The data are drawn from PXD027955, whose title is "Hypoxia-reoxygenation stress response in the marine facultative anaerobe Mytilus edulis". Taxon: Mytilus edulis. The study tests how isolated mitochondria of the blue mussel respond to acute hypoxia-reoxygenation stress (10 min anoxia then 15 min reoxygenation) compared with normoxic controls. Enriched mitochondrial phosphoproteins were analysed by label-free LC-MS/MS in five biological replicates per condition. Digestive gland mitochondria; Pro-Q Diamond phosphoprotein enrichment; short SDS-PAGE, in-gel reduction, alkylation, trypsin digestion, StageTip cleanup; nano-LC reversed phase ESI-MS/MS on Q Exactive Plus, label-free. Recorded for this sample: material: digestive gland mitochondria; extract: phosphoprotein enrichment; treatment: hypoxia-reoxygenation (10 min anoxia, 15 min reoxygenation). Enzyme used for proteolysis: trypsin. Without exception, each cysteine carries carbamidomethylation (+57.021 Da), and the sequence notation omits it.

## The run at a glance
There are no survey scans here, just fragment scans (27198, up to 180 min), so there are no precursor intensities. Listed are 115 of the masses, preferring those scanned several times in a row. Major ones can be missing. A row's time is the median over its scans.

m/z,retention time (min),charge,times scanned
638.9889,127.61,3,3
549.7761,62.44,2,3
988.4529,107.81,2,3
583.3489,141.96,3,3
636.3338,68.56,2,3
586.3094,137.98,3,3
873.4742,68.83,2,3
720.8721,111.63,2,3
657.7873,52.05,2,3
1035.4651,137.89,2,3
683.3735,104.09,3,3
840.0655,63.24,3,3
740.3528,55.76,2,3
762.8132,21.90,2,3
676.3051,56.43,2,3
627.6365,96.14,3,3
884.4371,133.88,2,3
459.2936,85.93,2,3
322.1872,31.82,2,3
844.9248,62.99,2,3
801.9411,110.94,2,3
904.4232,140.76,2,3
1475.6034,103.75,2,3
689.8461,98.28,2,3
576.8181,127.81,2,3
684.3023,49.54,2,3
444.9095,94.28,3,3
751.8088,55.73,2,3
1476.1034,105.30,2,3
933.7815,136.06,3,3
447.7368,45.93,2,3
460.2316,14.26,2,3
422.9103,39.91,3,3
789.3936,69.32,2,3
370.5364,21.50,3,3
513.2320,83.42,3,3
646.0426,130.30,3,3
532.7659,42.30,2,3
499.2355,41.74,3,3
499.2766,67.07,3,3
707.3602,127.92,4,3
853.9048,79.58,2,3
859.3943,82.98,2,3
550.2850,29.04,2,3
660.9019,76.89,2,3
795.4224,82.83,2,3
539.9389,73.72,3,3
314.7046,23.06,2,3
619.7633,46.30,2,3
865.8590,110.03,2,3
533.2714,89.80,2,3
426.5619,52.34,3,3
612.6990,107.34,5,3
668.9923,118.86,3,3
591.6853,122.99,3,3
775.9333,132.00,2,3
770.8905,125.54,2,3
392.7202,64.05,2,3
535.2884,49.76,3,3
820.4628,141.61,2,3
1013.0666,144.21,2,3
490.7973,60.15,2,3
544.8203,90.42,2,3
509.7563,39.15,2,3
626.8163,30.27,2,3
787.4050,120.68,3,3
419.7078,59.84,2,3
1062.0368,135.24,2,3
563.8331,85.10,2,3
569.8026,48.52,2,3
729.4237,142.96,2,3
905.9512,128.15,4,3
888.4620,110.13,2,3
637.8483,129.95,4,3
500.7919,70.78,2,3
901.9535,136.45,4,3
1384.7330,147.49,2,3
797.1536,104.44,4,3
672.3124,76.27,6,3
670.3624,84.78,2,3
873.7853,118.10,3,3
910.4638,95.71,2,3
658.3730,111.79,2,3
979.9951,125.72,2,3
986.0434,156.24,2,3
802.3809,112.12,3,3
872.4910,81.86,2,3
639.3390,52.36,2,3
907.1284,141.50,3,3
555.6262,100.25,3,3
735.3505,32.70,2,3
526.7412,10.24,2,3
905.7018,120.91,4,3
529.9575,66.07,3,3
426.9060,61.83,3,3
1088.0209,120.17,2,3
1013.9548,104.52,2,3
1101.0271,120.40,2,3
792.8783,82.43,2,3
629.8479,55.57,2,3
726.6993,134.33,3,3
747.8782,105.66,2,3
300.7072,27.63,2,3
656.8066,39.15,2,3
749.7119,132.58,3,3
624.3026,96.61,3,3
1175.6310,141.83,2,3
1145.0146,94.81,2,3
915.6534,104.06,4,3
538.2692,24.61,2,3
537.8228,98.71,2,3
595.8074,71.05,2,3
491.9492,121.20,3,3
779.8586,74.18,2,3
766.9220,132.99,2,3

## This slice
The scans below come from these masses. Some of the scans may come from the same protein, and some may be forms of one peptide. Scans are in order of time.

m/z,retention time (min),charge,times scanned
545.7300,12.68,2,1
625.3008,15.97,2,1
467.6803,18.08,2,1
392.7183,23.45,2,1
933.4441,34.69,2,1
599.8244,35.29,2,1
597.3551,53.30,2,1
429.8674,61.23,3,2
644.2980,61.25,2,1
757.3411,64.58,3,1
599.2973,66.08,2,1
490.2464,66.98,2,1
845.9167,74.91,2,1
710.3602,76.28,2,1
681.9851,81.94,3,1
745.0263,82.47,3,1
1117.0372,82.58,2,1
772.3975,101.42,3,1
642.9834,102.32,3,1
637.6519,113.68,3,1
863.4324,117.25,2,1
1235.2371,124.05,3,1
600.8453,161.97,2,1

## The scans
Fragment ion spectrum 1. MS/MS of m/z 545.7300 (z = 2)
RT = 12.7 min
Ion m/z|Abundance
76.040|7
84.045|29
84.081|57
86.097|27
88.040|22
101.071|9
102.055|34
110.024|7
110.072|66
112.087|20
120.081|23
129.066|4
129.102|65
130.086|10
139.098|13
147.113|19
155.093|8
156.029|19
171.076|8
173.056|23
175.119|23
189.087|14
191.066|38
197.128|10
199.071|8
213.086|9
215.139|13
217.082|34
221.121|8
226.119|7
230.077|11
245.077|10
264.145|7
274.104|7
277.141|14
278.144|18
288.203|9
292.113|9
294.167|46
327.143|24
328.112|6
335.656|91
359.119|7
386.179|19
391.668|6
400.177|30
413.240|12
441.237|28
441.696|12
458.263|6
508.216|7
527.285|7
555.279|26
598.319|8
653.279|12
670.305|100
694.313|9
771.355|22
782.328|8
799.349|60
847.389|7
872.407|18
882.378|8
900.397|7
Labelled peaks: 76.04 = y1, 191.07 = y2, 292.11 = y3, 294.17 = b2, 441.24 = b3, 555.28 = b4, 278.14 = b4++, 670.31 = b5, 335.66 = b5++, 799.35 = b6, 400.18 = b6++, 900.40 = b7, 508.22 = b8++, 173.06 = y2-H2O, 274.10 = y3-H2O, 277.14 = b2-NH3, 653.28 = b5-NH3, 327.14 = b5-NH3++, 782.33 = b6-NH3, 391.67 = b6-NH3++, 882.38 = b7-H2O, 441.70 = b7-H2O++, 413.24 = a3, 527.29 = a4, 771.36 = a6, 872.41 = a7, 189.09 = internal-TD-CO, 199.07 = internal-TD-H2O, 217.08 = internal-TD, 230.08 = internal-ND, 245.08 = internal-DE, 359.12 = internal-NDE, 84.05 = immonium E-H2O, 88.04 = immonium D, 102.06 = immonium E, 110.07 = immonium H, 112.09 = immonium R-NH3, 120.08 = immonium F
Candidates:
- RHFNDETDG: 0.99
Protein: Apple domain-containing protein (MEDL_58046, A0A8S3UQX7)

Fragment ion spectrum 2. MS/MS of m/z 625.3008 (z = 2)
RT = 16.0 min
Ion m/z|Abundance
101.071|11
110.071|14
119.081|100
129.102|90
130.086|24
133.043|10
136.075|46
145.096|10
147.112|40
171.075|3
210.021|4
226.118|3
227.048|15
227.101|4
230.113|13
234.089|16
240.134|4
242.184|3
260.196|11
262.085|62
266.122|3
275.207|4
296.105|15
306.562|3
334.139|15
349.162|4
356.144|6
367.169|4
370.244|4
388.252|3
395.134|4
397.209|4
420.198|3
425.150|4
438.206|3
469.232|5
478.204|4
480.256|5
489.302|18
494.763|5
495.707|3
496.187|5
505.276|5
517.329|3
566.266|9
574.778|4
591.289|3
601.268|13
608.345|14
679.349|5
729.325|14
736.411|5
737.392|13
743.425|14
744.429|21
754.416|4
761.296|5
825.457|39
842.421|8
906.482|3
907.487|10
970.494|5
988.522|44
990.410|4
Labelled peaks: 147.11 = y1, 260.20 = y2, 388.25 = y3, 489.30 = y4, 754.42 = y6, 825.46 = y7, 988.52 = y8, 494.76 = y8++, 574.78 = y9++, 262.09 = b2, 425.15 = b3, 496.19 = b4, 761.30 = b6, 990.41 = b8, 495.71 = b8++, 129.10 = y1-H2O, 130.09 = y1-NH3, 242.18 = y2-H2O, 370.24 = y3-H2O, 608.35 = y5-H2O, 736.41 = y6-H2O, 737.39 = y6-NH3, 566.27 = y9-NH3++, 234.09 = a2, 230.11 = internal-TQ, 266.12 = internal-QH, 349.16 = internal-QHT-H2O, 367.17 = internal-QHT, 438.21 = internal-AQHT, 480.26 = internal-HTQI, 101.07 = immonium Q, 110.07 = immonium H, 133.04 = immonium C(cam), 136.08 = immonium Y
Candidates:
- TCYAQHTQIK: 0.99
Protein: Small ribosomal subunit protein eS1 (MEDL_26476, A0A8S3S1Z5)

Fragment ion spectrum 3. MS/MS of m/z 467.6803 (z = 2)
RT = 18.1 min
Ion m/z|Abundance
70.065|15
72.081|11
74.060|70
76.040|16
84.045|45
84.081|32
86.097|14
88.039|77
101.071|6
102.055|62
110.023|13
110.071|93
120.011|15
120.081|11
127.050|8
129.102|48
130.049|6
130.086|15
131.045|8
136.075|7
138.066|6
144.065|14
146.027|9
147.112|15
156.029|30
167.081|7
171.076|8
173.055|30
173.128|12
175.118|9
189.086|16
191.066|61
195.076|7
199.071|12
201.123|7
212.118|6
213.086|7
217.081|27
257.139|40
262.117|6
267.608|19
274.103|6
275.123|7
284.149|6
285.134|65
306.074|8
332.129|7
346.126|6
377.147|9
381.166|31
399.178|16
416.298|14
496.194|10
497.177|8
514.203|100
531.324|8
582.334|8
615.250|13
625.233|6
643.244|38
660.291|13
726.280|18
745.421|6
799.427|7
Relative to scan 1, this peptide measures about 156.10 Da lighter. The peaks in common include that scan's y1 and y2. Moved by the same mass: that scan's b3 to 285.13 (b2 here), b4 to 399.18 (b3 here), b5 to 514.20 (b4 here), b6 to 643.24 (b5 here).
Labelled peaks: 76.04 = y1, 191.07 = y2, 285.13 = b2, 399.18 = b3, 514.20 = b4, 643.24 = b5, 173.06 = y2-H2O, 274.10 = y3-H2O, 381.17 = b3-H2O, 496.19 = b4-H2O, 497.18 = b4-NH3, 625.23 = b5-H2O, 726.28 = b6-H2O, 257.14 = a2, 615.25 = a5, 189.09 = internal-TD-CO, 199.07 = internal-TD-H2O, 217.08 = internal-TD, 262.12 = internal-FN, 346.13 = internal-DET, 377.15 = internal-FND, 74.06 = immonium T, 84.05 = immonium E-H2O, 88.04 = immonium D, 102.06 = immonium E, 110.07 = immonium H, 120.08 = immonium F
Candidates:
- HFNDETDG: 0.99
Protein: Apple domain-containing protein (MEDL_58046, A0A8S3UQX7)

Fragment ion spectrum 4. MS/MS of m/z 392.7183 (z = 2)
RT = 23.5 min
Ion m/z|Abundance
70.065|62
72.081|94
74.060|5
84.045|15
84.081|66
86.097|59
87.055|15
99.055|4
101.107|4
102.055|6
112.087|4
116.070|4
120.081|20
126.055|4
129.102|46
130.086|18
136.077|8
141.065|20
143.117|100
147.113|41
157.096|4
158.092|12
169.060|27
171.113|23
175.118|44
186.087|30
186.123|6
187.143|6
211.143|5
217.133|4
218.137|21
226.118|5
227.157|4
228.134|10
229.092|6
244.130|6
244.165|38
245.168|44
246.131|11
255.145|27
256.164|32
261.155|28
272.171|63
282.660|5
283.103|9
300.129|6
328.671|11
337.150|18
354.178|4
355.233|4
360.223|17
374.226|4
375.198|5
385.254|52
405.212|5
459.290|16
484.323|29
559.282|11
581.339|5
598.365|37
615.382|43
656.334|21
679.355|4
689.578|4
Labelled peaks: -
Candidates: no peptide assigned

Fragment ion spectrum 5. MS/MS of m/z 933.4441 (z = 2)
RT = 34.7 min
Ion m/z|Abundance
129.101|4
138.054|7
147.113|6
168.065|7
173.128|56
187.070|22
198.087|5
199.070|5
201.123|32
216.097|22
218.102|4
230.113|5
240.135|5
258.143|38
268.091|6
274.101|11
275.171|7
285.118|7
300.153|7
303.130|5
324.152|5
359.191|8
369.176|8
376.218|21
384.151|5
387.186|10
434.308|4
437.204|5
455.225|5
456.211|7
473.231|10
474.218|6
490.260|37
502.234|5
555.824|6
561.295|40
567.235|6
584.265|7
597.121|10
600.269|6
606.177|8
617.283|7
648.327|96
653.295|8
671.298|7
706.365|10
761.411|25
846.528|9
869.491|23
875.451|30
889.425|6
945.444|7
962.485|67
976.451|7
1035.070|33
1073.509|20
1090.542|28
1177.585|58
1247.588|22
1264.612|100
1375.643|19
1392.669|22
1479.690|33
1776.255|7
Labelled peaks: 147.11 = y1, 275.17 = y2, 376.22 = y3, 490.26 = y4, 561.30 = y5, 648.33 = y6, 761.41 = y7, 875.45 = y8, 962.49 = y9, 1090.54 = y10, 1177.59 = y11, 1264.61 = y12, 1392.67 = y13, 1479.69 = y14, 201.12 = b2, 258.14 = b3, 387.19 = b4, 474.22 = b5, 129.10 = y1-H2O, 359.19 = y3-NH3, 473.23 = y4-NH3, 1073.51 = y10-NH3, 1247.59 = y12-NH3, 1375.64 = y13-NH3, 240.14 = b3-H2O, 369.18 = b4-H2O, 456.21 = b5-H2O, 584.27 = b6-H2O, 671.30 = b7-H2O, 173.13 = a2, 187.07 = internal-GE, 198.09 = internal-SQ-H2O, 216.10 = internal-SQ, 230.11 = internal-TQ, 274.10 = internal-GES, 285.12 = internal-SQS-H2O, 300.15 = internal-LGE, 303.13 = internal-SQS
Candidates:
- SLGESQSSQSNLSANTQK: 0.99
Protein: DAB2 (MEDL_3082, A0A8S3PY17)

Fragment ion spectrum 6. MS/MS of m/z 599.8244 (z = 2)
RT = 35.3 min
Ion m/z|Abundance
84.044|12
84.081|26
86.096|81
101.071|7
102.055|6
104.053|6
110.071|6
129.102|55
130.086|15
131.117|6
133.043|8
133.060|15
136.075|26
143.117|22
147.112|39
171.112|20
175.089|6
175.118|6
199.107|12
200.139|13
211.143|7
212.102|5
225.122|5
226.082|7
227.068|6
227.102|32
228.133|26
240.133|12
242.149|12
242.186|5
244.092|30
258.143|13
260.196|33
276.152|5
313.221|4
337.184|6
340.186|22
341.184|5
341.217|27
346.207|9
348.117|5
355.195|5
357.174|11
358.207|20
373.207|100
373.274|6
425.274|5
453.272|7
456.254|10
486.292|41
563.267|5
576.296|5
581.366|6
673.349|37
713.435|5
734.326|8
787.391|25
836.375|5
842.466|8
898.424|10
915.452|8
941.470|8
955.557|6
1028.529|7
Labelled peaks: 147.11 = y1, 346.21 = y3, 576.30 = y5, 673.35 = y6, 787.39 = y7, 915.45 = y8, 1028.53 = y9, 171.11 = b2, 129.10 = y1-H2O, 130.09 = y1-NH3, 258.14 = y2-NH3, 898.42 = y8-NH3, 143.12 = a2, 341.22 = internal-VIQ, 84.04 = immonium E-H2O, 84.08 = immonium K-NH3, 86.10 = immonium L/I, 101.07 = immonium Q, 102.06 = immonium E
Candidates:
- AVIQNPTEAQK: 0.99
Protein: Proliferation-associated protein 2G4,Proliferation-associated protein A,Curved DNA-binding protein,ERBB-3 BINDING PROTEIN 1 (MEDL_14634, A0A8S3QZ18)

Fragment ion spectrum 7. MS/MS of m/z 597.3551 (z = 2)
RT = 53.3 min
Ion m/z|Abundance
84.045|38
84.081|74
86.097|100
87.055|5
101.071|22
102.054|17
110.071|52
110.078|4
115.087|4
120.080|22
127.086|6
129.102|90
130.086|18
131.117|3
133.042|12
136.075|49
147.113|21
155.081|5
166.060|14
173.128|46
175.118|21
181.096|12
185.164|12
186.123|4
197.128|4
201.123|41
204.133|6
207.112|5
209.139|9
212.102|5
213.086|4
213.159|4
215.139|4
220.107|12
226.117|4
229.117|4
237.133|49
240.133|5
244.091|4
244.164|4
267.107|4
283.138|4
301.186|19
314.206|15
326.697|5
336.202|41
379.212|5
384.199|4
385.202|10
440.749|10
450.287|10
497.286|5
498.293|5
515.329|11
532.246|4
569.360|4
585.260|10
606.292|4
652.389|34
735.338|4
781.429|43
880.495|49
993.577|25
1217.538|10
Labelled peaks: 175.12 = y1, 515.33 = y4, 652.39 = y5, 326.70 = y5++, 880.50 = y7, 440.75 = y7++, 993.58 = y8, 497.29 = y8++, 84.08 = immonium K-NH3, 86.10 = immonium L/I, 87.06 = immonium N, 110.07 = immonium H
Candidates:
- KALPMHNLLR with an M+1 precursor: 0.70
Protein: Poly [ADP-ribose] polymerase (MEDL_21361, A0A8S3RCH6), if the peptide is right

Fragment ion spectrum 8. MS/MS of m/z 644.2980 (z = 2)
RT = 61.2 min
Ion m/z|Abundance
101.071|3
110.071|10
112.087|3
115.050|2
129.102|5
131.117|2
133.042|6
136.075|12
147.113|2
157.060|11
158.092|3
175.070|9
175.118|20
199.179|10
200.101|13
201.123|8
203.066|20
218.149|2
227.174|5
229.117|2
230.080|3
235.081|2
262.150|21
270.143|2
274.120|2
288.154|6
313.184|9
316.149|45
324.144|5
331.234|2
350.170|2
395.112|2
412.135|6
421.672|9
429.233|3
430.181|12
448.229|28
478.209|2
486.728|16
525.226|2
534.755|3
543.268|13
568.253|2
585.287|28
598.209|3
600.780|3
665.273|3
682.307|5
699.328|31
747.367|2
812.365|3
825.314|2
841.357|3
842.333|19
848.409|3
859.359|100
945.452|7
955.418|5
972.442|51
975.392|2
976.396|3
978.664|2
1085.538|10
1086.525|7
Labelled peaks: 175.12 = y1, 262.15 = y2, 448.23 = y3, 585.29 = y4, 699.33 = y5, 350.17 = y5++, 859.36 = y6, 430.18 = y6++, 972.44 = y7, 486.73 = y7++, 543.27 = y8++, 600.78 = y9++, 203.07 = b2, 316.15 = b3, 429.23 = b4, 158.09 = y1-NH3, 682.31 = y5-NH3, 841.36 = y6-H2O, 842.33 = y6-NH3, 421.67 = y6-NH3++, 955.42 = y7-NH3, 478.21 = y7-NH3++, 534.76 = y8-NH3++, 175.07 = a2, 288.15 = a3, 199.18 = internal-LL-CO, 201.12 = internal-DL-CO, 227.17 = internal-LL, 229.12 = internal-DL, 274.12 = internal-LC, 324.14 = internal-HW, 412.14 = internal-CNH, 110.07 = immonium H, 112.09 = immonium R-NH3, 133.04 = immonium C(cam)
Candidates:
- SDLLCNHWSR: 0.99
Protein: Apple domain-containing protein (MEDL_58046, A0A8S3UQX7)

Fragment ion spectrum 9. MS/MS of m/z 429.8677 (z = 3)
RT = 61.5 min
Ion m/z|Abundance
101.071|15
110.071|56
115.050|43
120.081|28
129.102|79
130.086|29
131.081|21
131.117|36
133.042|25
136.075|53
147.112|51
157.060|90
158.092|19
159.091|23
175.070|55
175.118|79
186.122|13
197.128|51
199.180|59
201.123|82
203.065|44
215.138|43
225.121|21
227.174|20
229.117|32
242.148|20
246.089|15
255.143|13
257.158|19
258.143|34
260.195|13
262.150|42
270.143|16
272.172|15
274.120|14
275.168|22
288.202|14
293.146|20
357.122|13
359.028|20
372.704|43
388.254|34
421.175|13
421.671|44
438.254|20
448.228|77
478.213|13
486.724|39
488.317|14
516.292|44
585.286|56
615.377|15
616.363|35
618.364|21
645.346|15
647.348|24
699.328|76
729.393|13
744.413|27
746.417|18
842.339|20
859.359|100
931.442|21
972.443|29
The same neutral mass as scan 8, in a different charge state and at about the same time. Shared peaks include that scan's y1, y2, y3, y4, y5, y6, y7 and y7++.
Labelled peaks: 175.12 = y1, 262.15 = y2, 448.23 = y3, 585.29 = y4, 293.15 = y4++, 699.33 = y5, 859.36 = y6, 972.44 = y7, 486.72 = y7++, 203.07 = b2, 158.09 = y1-NH3, 842.34 = y6-NH3, 421.18 = y6-H2O++, 421.67 = y6-NH3++, 478.21 = y7-NH3++, 175.07 = a2, 110.07 = immonium H, 133.04 = immonium C(cam), 159.09 = immonium W
Candidates:
- SDLLCNHWSR: 0.99
Protein: Apple domain-containing protein (MEDL_58046, A0A8S3UQX7)

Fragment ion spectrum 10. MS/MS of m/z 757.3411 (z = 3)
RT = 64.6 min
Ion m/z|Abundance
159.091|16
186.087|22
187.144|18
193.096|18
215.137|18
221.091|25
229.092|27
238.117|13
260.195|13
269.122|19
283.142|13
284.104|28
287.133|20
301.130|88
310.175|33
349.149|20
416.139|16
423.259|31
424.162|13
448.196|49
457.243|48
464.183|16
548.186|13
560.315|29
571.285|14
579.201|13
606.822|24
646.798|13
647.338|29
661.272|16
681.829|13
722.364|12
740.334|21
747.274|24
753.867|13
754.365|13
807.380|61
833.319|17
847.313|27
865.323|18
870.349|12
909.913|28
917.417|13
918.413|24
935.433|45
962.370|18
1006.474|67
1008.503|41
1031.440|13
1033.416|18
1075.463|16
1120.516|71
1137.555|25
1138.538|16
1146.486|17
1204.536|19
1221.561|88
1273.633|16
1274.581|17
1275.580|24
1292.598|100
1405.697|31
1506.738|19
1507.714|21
Labelled peaks: 260.20 = y2, 423.26 = y3, 560.32 = y4, 647.34 = y5, 807.38 = y6, 935.43 = y7, 1006.47 = y8, 1120.52 = y9, 1221.56 = y10, 1292.60 = y11, 646.80 = y11++, 1405.70 = y12, 1506.74 = y13, 753.87 = y13++, 221.09 = b2, 349.15 = b3, 579.20 = b5, 865.32 = b8, 917.42 = y7-H2O, 918.41 = y7-NH3, 1204.54 = y10-NH3, 1274.58 = y11-H2O, 1275.58 = y11-NH3, 847.31 = b8-H2O, 1031.44 = b10-H2O, 193.10 = a2, 186.09 = internal-GQ, 187.14 = internal-TL-CO, 215.14 = internal-TL, 269.12 = internal-GQT-H2O, 287.13 = internal-GQT, 301.13 = internal-HY, 416.14 = internal-GQDD, 548.19 = internal-CSHY, 754.37 = y13++ M+1
Candidates:
- YGQDDGQTLATNAQCSHYLK: 0.99
Protein: Apple domain-containing protein (MEDL_58046, A0A8S3UQX7)

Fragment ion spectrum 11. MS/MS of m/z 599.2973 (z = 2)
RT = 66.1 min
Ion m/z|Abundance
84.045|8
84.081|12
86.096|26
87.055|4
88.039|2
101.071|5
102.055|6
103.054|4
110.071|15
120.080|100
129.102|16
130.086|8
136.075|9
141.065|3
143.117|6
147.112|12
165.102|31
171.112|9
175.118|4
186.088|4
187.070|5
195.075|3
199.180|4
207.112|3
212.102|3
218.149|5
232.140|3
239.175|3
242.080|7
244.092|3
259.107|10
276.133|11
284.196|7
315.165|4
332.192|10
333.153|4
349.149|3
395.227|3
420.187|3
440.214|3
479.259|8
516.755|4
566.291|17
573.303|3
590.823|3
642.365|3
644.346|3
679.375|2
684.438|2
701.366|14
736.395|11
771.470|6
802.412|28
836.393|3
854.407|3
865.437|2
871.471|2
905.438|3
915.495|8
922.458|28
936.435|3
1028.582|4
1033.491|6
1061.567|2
Labelled peaks: 147.11 = y1, 218.15 = y2, 332.19 = y3, 479.26 = y4, 566.29 = y5, 679.38 = y6, 736.40 = y7, 865.44 = y8, 922.46 = y9, 276.13 = b2, 333.15 = b3, 129.10 = y1-H2O, 130.09 = y1-NH3, 315.17 = y3-NH3, 905.44 = y9-NH3, 516.76 = y10-H2O++, 259.11 = b2-NH3, 143.12 = internal-GI-CO, 171.11 = internal-GI, 186.09 = internal-QG, 187.07 = internal-GE, 244.09 = internal-GEG, 349.15 = internal-SFN, 420.19 = internal-SFNA, 84.05 = immonium E-H2O, 84.08 = immonium K-NH3, 86.10 = immonium L/I, 87.06 = immonium N, 101.07 = immonium Q, 102.06 = immonium E, 120.08 = immonium F
Candidates:
- FQGEGISFNAK: 0.99
Protein: DAB2 (MEDL_3082, A0A8S3PY17)

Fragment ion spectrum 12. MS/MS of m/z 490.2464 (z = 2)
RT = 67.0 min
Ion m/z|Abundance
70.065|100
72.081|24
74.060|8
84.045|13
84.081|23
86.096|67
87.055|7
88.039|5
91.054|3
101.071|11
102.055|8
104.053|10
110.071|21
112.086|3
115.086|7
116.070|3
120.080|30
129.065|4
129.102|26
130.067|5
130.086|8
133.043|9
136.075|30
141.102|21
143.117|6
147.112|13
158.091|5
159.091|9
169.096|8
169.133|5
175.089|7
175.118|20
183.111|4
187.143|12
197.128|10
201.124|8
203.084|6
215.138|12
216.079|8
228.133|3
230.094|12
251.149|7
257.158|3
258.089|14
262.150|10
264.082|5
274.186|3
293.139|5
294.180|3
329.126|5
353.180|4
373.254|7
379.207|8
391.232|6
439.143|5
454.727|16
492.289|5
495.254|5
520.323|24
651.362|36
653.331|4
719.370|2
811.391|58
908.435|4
Labelled peaks: 175.12 = y1, 274.19 = y2, 373.25 = y3, 520.32 = y4, 651.36 = y5, 811.39 = y6, 454.73 = y7++, 169.10 = b2, 329.13 = b3, 158.09 = y1-NH3, 257.16 = y2-NH3, 141.10 = a2, 230.09 = internal-PC-CO, 258.09 = internal-PC, 439.14 = internal-CMF, 70.07 = immonium P, 72.08 = immonium V, 104.05 = immonium M, 112.09 = immonium R-NH3, 120.08 = immonium F, 133.04 = immonium C(cam)
Candidates:
- APCMFVVR: 0.99
Protein: Small ribosomal subunit protein eS1 (MEDL_26476, A0A8S3S1Z5)

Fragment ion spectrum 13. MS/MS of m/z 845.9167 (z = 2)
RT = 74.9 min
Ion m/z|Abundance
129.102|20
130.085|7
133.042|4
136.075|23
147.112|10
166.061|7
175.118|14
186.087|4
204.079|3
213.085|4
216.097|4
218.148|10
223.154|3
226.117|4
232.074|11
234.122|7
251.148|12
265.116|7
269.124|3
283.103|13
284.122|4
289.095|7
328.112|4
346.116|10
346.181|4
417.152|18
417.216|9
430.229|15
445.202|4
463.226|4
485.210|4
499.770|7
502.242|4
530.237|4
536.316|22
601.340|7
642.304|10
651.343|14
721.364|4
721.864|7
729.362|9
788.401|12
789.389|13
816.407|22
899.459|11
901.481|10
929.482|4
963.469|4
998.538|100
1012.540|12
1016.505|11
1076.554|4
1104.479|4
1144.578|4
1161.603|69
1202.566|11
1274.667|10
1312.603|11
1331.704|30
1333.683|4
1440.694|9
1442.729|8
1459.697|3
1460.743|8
Labelled peaks: 175.12 = y1, 536.32 = y4, 651.34 = y5, 788.40 = y6, 901.48 = y7, 998.54 = y8, 499.77 = y8++, 1161.60 = y9, 1331.70 = y11, 232.07 = b2, 417.15 = b4, 530.24 = b5, 1144.58 = y9-NH3, 1442.73 = y12-NH3, 204.08 = a2, 502.24 = a5, 186.09 = internal-QG, 223.15 = internal-LH-CO, 251.15 = internal-LH, 289.10 = internal-CQ, 346.12 = internal-CQG, 463.23 = internal-PLHD, 133.04 = immonium C(cam), 136.08 = immonium Y
Candidates:
- ACQGIYPLHDVYVR: 0.90
Protein: Small ribosomal subunit protein eS1 (MEDL_26476, A0A8S3S1Z5)

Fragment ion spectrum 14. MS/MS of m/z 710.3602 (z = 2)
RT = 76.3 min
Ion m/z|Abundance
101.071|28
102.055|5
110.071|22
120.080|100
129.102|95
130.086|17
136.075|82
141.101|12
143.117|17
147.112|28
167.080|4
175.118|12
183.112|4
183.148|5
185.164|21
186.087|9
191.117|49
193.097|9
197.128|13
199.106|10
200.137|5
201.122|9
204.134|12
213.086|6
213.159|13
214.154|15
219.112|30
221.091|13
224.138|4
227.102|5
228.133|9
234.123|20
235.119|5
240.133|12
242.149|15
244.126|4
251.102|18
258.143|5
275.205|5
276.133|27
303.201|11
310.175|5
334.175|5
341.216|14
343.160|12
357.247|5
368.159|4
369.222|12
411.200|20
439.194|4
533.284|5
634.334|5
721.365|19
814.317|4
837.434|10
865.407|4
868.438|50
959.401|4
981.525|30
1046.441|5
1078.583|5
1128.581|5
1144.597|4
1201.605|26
Labelled peaks: 147.11 = y1, 275.21 = y2, 533.28 = y4, 634.33 = y5, 721.37 = y6, 868.44 = y7, 981.53 = y8, 1144.60 = y9, 1201.61 = y10, 219.11 = b2, 276.13 = b3, 439.19 = b4, 129.10 = y1-H2O, 130.09 = y1-NH3, 191.12 = a2, 411.20 = a4, 193.10 = internal-GY-CO, 221.09 = internal-GY, 240.13 = internal-EK-H2O, 258.14 = internal-EK, 334.18 = internal-GYI, 368.16 = internal-FGY, 102.06 = immonium E, 120.08 = immonium F, 136.08 = immonium Y
Candidates:
- AFGYIFSTEEKK: 0.99
Protein: DAB2 (MEDL_3082, A0A8S3PY17)

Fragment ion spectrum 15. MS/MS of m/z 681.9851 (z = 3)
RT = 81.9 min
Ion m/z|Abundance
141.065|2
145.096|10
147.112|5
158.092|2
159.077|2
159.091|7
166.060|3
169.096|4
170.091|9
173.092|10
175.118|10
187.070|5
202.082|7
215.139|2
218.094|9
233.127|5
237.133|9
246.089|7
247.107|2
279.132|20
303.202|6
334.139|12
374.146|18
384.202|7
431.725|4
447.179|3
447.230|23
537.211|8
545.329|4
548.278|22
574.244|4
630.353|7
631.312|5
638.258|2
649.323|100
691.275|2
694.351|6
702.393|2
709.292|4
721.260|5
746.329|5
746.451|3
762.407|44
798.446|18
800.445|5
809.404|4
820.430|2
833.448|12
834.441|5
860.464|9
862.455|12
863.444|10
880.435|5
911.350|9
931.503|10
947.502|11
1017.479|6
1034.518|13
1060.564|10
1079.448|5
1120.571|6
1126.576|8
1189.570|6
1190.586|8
Labelled peaks: 175.12 = y1, 447.23 = y4, 548.28 = y5, 649.32 = y6, 762.41 = y7, 833.45 = y8, 1034.52 = y10, 246.09 = b2, 374.15 = b3, 537.21 = b4, 638.26 = b5, 709.29 = b6, 911.35 = b8, 158.09 = y1-NH3, 631.31 = y6-H2O, 1079.45 = b10-H2O, 218.09 = a2, 141.07 = internal-AS-H2O, 145.10 = internal-TA-CO, 159.08 = internal-AS, 173.09 = internal-TA, 202.08 = internal-SN, 215.14 = internal-IT
Candidates:
- NMQYTASDVSNAITTGQSR: 0.99
Protein: Apple domain-containing protein (MEDL_58046, A0A8S3UQX7)

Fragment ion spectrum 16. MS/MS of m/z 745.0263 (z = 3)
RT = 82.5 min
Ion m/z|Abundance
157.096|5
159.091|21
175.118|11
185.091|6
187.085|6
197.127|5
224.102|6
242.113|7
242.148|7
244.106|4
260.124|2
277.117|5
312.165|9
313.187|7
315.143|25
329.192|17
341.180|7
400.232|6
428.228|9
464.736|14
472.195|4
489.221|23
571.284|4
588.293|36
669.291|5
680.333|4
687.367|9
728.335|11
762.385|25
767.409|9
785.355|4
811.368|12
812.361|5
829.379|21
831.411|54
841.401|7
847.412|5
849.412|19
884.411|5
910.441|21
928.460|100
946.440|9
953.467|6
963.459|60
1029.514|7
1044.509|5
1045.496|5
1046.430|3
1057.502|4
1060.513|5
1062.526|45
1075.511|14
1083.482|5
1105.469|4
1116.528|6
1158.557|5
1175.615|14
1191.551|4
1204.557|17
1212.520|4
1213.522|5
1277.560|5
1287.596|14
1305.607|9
Labelled peaks: 175.12 = y1, 329.19 = y3, 489.22 = y4, 588.29 = y5, 687.37 = y6, 831.41 = y8, 1029.51 = y10, 1158.56 = y11, 242.15 = b3, 728.34 = b7, 829.38 = b8, 928.46 = b9, 464.74 = b9++, 1075.51 = b10, 1204.56 = b11, 1305.61 = b12, 312.17 = y3-NH3, 472.20 = y4-NH3, 811.37 = b8-H2O, 910.44 = b9-H2O, 1057.50 = b10-H2O, 1287.60 = b12-H2O, 157.10 = internal-GV, 185.09 = internal-PS, 224.10 = internal-PSG-H2O, 242.11 = internal-PSG, 277.12 = internal-FE, 341.18 = internal-PSGV
Candidates:
- AAVYADHTVFETPSGVVCPGR: 0.99
Protein: Apple domain-containing protein (MEDL_58046, A0A8S3UQX7)

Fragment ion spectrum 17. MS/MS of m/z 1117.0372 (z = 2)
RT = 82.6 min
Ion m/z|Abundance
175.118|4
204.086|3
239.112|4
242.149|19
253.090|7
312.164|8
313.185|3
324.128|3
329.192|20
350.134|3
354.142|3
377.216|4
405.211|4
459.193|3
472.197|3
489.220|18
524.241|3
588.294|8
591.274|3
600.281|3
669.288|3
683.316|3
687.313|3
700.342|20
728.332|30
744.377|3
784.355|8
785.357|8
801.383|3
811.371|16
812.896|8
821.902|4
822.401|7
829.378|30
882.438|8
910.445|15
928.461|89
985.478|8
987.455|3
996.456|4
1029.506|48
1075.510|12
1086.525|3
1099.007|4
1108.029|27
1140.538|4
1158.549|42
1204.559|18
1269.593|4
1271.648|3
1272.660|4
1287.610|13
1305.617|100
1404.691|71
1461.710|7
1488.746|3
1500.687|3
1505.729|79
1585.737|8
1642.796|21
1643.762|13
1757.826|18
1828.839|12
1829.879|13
Same neutral mass as scan 16, in a different charge state and at about the same time. Recurring here: scan 16's b11, b12, y1, y3, y4, y5, y10 and y11.
Labelled peaks: 175.12 = y1, 329.19 = y3, 489.22 = y4, 588.29 = y5, 744.38 = y7, 1029.51 = y10, 1158.55 = y11, 1404.69 = y13, 1505.73 = y14, 1642.80 = y15, 821.90 = y15++, 1757.83 = y16, 1828.84 = y17, 996.46 = y18++, 242.15 = b3, 405.21 = b4, 591.27 = b6, 728.33 = b7, 829.38 = b8, 928.46 = b9, 1075.51 = b10, 1204.56 = b11, 1305.62 = b12, 312.16 = y3-NH3, 472.20 = y4-NH3, 1140.54 = y11-H2O, 812.90 = y15-H2O++, 987.46 = y18-H2O++, 811.37 = b8-H2O, 910.45 = b9-H2O, 1287.61 = b12-H2O, 377.22 = a4, 700.34 = a7, 801.38 = a8, 1108.03 = p-H2O++, 239.11 = internal-HT, 253.09 = internal-DH, 324.13 = internal-ADH, 350.13 = internal-YAD, 600.28 = internal-PSGVVC, 822.40 = y15++ M+1
Candidates:
- AAVYADHTVFETPSGVVCPGR: 0.99
Protein: Apple domain-containing protein (MEDL_58046, A0A8S3UQX7)

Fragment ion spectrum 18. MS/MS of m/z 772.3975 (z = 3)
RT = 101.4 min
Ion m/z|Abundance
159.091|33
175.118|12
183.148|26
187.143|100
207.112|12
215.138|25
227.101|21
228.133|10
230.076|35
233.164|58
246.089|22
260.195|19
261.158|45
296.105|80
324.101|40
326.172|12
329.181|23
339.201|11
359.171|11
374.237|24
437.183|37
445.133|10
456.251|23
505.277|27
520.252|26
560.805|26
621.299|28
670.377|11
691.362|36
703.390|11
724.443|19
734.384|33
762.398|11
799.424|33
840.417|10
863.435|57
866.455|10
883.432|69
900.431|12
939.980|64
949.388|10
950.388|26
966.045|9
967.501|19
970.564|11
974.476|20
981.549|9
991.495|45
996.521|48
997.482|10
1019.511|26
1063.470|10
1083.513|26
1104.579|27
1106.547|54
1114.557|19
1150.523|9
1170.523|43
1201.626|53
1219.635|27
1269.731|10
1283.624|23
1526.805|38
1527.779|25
Labelled peaks: 260.20 = y2, 374.24 = y3, 505.28 = y4, 691.36 = y5, 762.40 = y6, 863.44 = y7, 991.50 = y8, 1104.58 = y9, 1201.63 = y10, 1526.81 = y13, 215.14 = b2, 329.18 = b3, 1114.56 = b10, 974.48 = y8-NH3, 997.48 = b9-H2O, 1019.51 = b18-H2O++, 187.14 = a2, 326.17 = internal-PEV, 339.20 = internal-PLQ, 359.17 = internal-INM, 159.09 = immonium W
Candidates:
- TINMNSKPEVPLQTAWMNLK: 0.99
Protein: Apple domain-containing protein (MEDL_58046, A0A8S3UQX7)

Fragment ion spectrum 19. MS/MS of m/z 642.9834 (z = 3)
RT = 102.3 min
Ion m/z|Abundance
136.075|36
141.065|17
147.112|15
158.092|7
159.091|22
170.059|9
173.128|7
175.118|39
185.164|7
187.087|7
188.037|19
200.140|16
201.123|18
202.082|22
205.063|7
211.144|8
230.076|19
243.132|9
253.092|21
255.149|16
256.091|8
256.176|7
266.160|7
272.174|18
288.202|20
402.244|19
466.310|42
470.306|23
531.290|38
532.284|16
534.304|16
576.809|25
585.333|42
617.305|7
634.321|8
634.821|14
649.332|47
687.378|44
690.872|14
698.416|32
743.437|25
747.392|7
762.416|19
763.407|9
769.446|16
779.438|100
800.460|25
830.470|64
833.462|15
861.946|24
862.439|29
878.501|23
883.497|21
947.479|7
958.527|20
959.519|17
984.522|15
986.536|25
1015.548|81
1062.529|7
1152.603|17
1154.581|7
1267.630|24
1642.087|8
Labelled peaks: 175.12 = y1, 288.20 = y2, 402.24 = y3, 531.29 = y4, 743.44 = y6, 830.47 = y7, 958.53 = y8, 1015.55 = y9, 1152.60 = y10, 576.81 = y10++, 1267.63 = y11, 634.32 = y11++, 861.95 = y15++, 205.06 = b2, 158.09 = y1-NH3, 141.07 = b2-CH4SO, 256.09 = b3-CH4SO
Candidates:
- GM(+15.99)DNLLDHGQSVLENLR: 0.99
Protein: GOSR2 (MEDL_5127, A0A8S3Q6C9)

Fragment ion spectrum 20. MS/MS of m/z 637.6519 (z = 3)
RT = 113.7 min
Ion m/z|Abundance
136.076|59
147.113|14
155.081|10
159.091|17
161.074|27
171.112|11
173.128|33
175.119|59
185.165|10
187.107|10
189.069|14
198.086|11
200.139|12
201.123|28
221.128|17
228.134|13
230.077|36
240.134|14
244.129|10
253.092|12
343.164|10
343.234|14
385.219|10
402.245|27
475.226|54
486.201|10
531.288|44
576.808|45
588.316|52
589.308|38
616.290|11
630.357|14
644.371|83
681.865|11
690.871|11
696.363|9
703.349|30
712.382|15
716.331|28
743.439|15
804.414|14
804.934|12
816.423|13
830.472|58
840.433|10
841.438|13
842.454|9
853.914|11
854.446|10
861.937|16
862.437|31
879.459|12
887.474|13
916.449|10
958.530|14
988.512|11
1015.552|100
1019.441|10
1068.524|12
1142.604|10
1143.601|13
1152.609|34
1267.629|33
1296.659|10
Relative to scan 19, this peptide measures about 15.99 Da lighter. Recurring here: scan 19's y6, y7, y8, y9, y10, y10++, y11 and y15++. Moved by the same mass: scan 19's b2 to 189.07.
Labelled peaks: 175.12 = y1, 402.25 = y3, 531.29 = y4, 644.37 = y5, 743.44 = y6, 830.47 = y7, 958.53 = y8, 1015.55 = y9, 1152.61 = y10, 576.81 = y10++, 1267.63 = y11, 861.94 = y15++, 189.07 = b2, 385.22 = y3-NH3, 161.07 = a2, 187.11 = internal-SV, 200.14 = internal-NL-CO, 228.13 = internal-NL, 230.08 = internal-DN, 253.09 = internal-DH, 862.44 = y15++ M+1
Candidates:
- GMDNLLDHGQSVLENLR: 0.99
Protein: GOSR2 (MEDL_5127, A0A8S3Q6C9)

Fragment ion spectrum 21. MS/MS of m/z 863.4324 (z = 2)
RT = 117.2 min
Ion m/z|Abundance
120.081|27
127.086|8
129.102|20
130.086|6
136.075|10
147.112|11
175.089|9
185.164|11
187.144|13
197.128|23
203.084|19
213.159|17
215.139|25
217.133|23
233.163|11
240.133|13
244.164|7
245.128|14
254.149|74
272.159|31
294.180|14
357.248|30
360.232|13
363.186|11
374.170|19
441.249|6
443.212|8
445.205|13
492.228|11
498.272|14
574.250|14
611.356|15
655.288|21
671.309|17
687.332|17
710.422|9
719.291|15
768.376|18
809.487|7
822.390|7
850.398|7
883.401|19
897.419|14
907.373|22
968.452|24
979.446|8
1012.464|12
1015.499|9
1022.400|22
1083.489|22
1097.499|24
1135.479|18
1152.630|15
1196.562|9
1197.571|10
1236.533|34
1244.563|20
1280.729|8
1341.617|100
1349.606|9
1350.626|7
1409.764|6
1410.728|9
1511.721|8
Labelled peaks: 147.11 = y1, 363.19 = y3, 492.23 = y4, 655.29 = y5, 768.38 = y6, 897.42 = y7, 968.45 = y8, 1097.50 = y9, 1244.56 = y10, 1341.62 = y11, 671.31 = y11++, 1511.72 = y13, 215.14 = b2, 272.16 = b3, 129.10 = y1-H2O, 130.09 = y1-NH3, 197.13 = b2-H2O, 254.15 = b3-H2O, 611.36 = b6-H2O, 187.14 = a2, 244.16 = a3, 217.13 = internal-PF-CO, 245.13 = internal-PF, 374.17 = internal-PFE, 443.21 = internal-EAEL, 445.21 = internal-PFEA, 574.25 = internal-PFEAE, 687.33 = internal-PFEAEL, 120.08 = immonium F, 136.08 = immonium Y
Candidates:
- ITGLPFEAELYESEK: 0.99
Protein: Proliferation-associated protein 2G4,Proliferation-associated protein A,Curved DNA-binding protein,ERBB-3 BINDING PROTEIN 1 (MEDL_14634, A0A8S3QZ18)
Probably mixed in: AMIEKDEVVVIGFFK [z=2] - 203.08 = b2, 294.18 = y2, 441.25 = y3, 498.27 = y4, 710.42 = y6, 809.49 = y7, 1152.63 = y10, 1409.76 = y12

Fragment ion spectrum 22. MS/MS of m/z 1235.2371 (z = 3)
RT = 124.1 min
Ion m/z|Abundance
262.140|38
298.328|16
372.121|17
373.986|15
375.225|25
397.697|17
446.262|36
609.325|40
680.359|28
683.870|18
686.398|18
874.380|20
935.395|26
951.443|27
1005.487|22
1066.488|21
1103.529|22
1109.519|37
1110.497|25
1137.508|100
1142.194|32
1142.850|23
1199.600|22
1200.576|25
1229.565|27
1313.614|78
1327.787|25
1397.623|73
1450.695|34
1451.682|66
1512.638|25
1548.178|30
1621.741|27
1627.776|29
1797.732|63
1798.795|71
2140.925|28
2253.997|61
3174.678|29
Labelled peaks: 262.14 = y2, 375.23 = y3, 446.26 = y4, 609.33 = y5, 680.36 = y6, 1199.60 = y11, 1451.68 = y13, 951.44 = b8, 1137.51 = b9, 1397.62 = b11, 1548.18 = b28++, 1109.52 = a9, 1229.57 = p-NH3+++
Candidates:
- YDFRPSGQWPYGNNDAAAEIHDFN(+0.98)TGVAYAIDK: 0.40
- YDFRPSGQWPYGNN(+0.98)DAAAEIHDFNTGVAYAIDK: 0.20
- YDFRPSGQWPYGN(+0.98)NDAAAEIHDFNTGVAYAIDK: 0.15
- YDFRPSGQWPYGNNDAAAEIHDFNTGVAYAIDK with an M+1 precursor: 0.10
Protein: Apple domain-containing protein (MEDL_58046, A0A8S3UQX7)

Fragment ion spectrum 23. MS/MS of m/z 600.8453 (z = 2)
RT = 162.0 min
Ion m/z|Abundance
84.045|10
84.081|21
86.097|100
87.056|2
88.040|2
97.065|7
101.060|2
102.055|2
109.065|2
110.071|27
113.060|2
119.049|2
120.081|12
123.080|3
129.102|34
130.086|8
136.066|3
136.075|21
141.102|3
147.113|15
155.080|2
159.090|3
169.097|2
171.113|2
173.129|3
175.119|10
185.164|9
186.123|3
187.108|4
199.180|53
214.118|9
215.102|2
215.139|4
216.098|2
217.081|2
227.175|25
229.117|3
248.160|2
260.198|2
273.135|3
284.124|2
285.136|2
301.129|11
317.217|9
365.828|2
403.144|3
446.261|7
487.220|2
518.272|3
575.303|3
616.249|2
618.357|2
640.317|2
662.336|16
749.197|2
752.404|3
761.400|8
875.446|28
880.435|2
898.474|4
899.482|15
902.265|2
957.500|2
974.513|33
Labelled peaks: 147.11 = y1, 260.20 = y2, 317.22 = y3, 446.26 = y4, 575.30 = y5, 662.34 = y6, 761.40 = y7, 875.45 = y8, 974.51 = y9, 227.18 = b2, 129.10 = y1-H2O, 130.09 = y1-NH3, 199.18 = a2, 169.10 = internal-VS-H2O, 171.11 = internal-GI, 186.12 = internal-VN-CO, 187.11 = internal-VS, 214.12 = internal-VN, 217.08 = internal-SE, 403.14 = internal-SEEG, 84.05 = immonium E-H2O, 84.08 = immonium K-NH3, 86.10 = immonium L/I, 87.06 = immonium N, 102.06 = immonium E
Candidates:
- IIVNVSEEGIK: 0.99
Protein: DAB2 (MEDL_3082, A0A8S3PY17)

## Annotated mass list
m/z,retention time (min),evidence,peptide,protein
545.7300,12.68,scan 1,RHFNDETDG,Apple domain-containing protein (A0A8S3UQX7)
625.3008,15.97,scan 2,TCYAQHTQIK,Small ribosomal subunit protein eS1 (A0A8S3S1Z5)
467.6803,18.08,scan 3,HFNDETDG,Apple domain-containing protein (A0A8S3UQX7)
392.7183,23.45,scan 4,no label,-
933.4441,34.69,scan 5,SLGESQSSQSNLSANTQK,DAB2 (A0A8S3PY17)
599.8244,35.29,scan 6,AVIQNPTEAQK,"Proliferation-associated protein 2G4,Proliferation-associated protein A,Curved DNA-binding protein,ERBB-3 BINDING PROTEIN 1 (A0A8S3QZ18)"
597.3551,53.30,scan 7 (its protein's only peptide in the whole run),KALPMHNLLR with an M+1 precursor (uncertain),"Poly [ADP-ribose] polymerase (A0A8S3RCH6), if the peptide is right (rests on one peptide)"
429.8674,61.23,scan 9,SDLLCNHWSR,Apple domain-containing protein (A0A8S3UQX7)
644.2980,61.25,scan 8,SDLLCNHWSR,Apple domain-containing protein (A0A8S3UQX7)
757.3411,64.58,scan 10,YGQDDGQTLATNAQCSHYLK,Apple domain-containing protein (A0A8S3UQX7)
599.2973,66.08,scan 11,FQGEGISFNAK,DAB2 (A0A8S3PY17)
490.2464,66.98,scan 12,APCMFVVR,Small ribosomal subunit protein eS1 (A0A8S3S1Z5)
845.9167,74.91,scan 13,ACQGIYPLHDVYVR,Small ribosomal subunit protein eS1 (A0A8S3S1Z5)
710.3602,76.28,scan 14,AFGYIFSTEEKK,DAB2 (A0A8S3PY17)
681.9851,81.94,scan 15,NMQYTASDVSNAITTGQSR,Apple domain-containing protein (A0A8S3UQX7)
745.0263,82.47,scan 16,AAVYADHTVFETPSGVVCPGR,Apple domain-containing protein (A0A8S3UQX7)
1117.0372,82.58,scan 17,AAVYADHTVFETPSGVVCPGR,Apple domain-containing protein (A0A8S3UQX7)
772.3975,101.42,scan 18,TINMNSKPEVPLQTAWMNLK,Apple domain-containing protein (A0A8S3UQX7)
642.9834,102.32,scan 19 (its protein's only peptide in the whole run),GM(+15.99)DNLLDHGQSVLENLR,GOSR2 (A0A8S3Q6C9) (rests on one peptide)
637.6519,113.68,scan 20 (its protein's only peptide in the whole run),GMDNLLDHGQSVLENLR,GOSR2 (A0A8S3Q6C9) (rests on one peptide)
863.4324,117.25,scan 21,ITGLPFEAELYESEK,"Proliferation-associated protein 2G4,Proliferation-associated protein A,Curved DNA-binding protein,ERBB-3 BINDING PROTEIN 1 (A0A8S3QZ18)"
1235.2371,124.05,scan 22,YDFRPSGQWPYGNNDAAAEIHDFN(+0.98)TGVAYAIDK (modification uncertain),Apple domain-containing protein (A0A8S3UQX7)
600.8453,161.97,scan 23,IIVNVSEEGIK,DAB2 (A0A8S3PY17)

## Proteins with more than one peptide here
- Scans 1, 3, 8, 9, 10, 15, 16, 17, 18 and 22: 8 peptides of Apple domain-containing protein (MEDL_58046, A0A8S3UQX7). These scans cover residues 61-81, 122-154, 426-465, 483-501, 657-666 and 815-823 of its 823 residues.
- Scans 2, 12 and 13: 3 peptides of Small ribosomal subunit protein eS1 (MEDL_26476, A0A8S3S1Z5). These scans cover residues 35-42, 153-162 and 200-213 of its 613 residues.
- Scans 5, 11, 14 and 23: 4 peptides of DAB2 (MEDL_3082, A0A8S3PY17). These scans cover residues 57-67, 104-114, 144-155 and 725-742 of its 864 residues.
- Scans 6 and 21: 2 peptides of Proliferation-associated protein 2G4,Proliferation-associated protein A,Curved DNA-binding protein,ERBB-3 BINDING PROTEIN 1 (MEDL_14634, A0A8S3QZ18). These scans cover residues 199-209 and 331-345 of its 387 residues.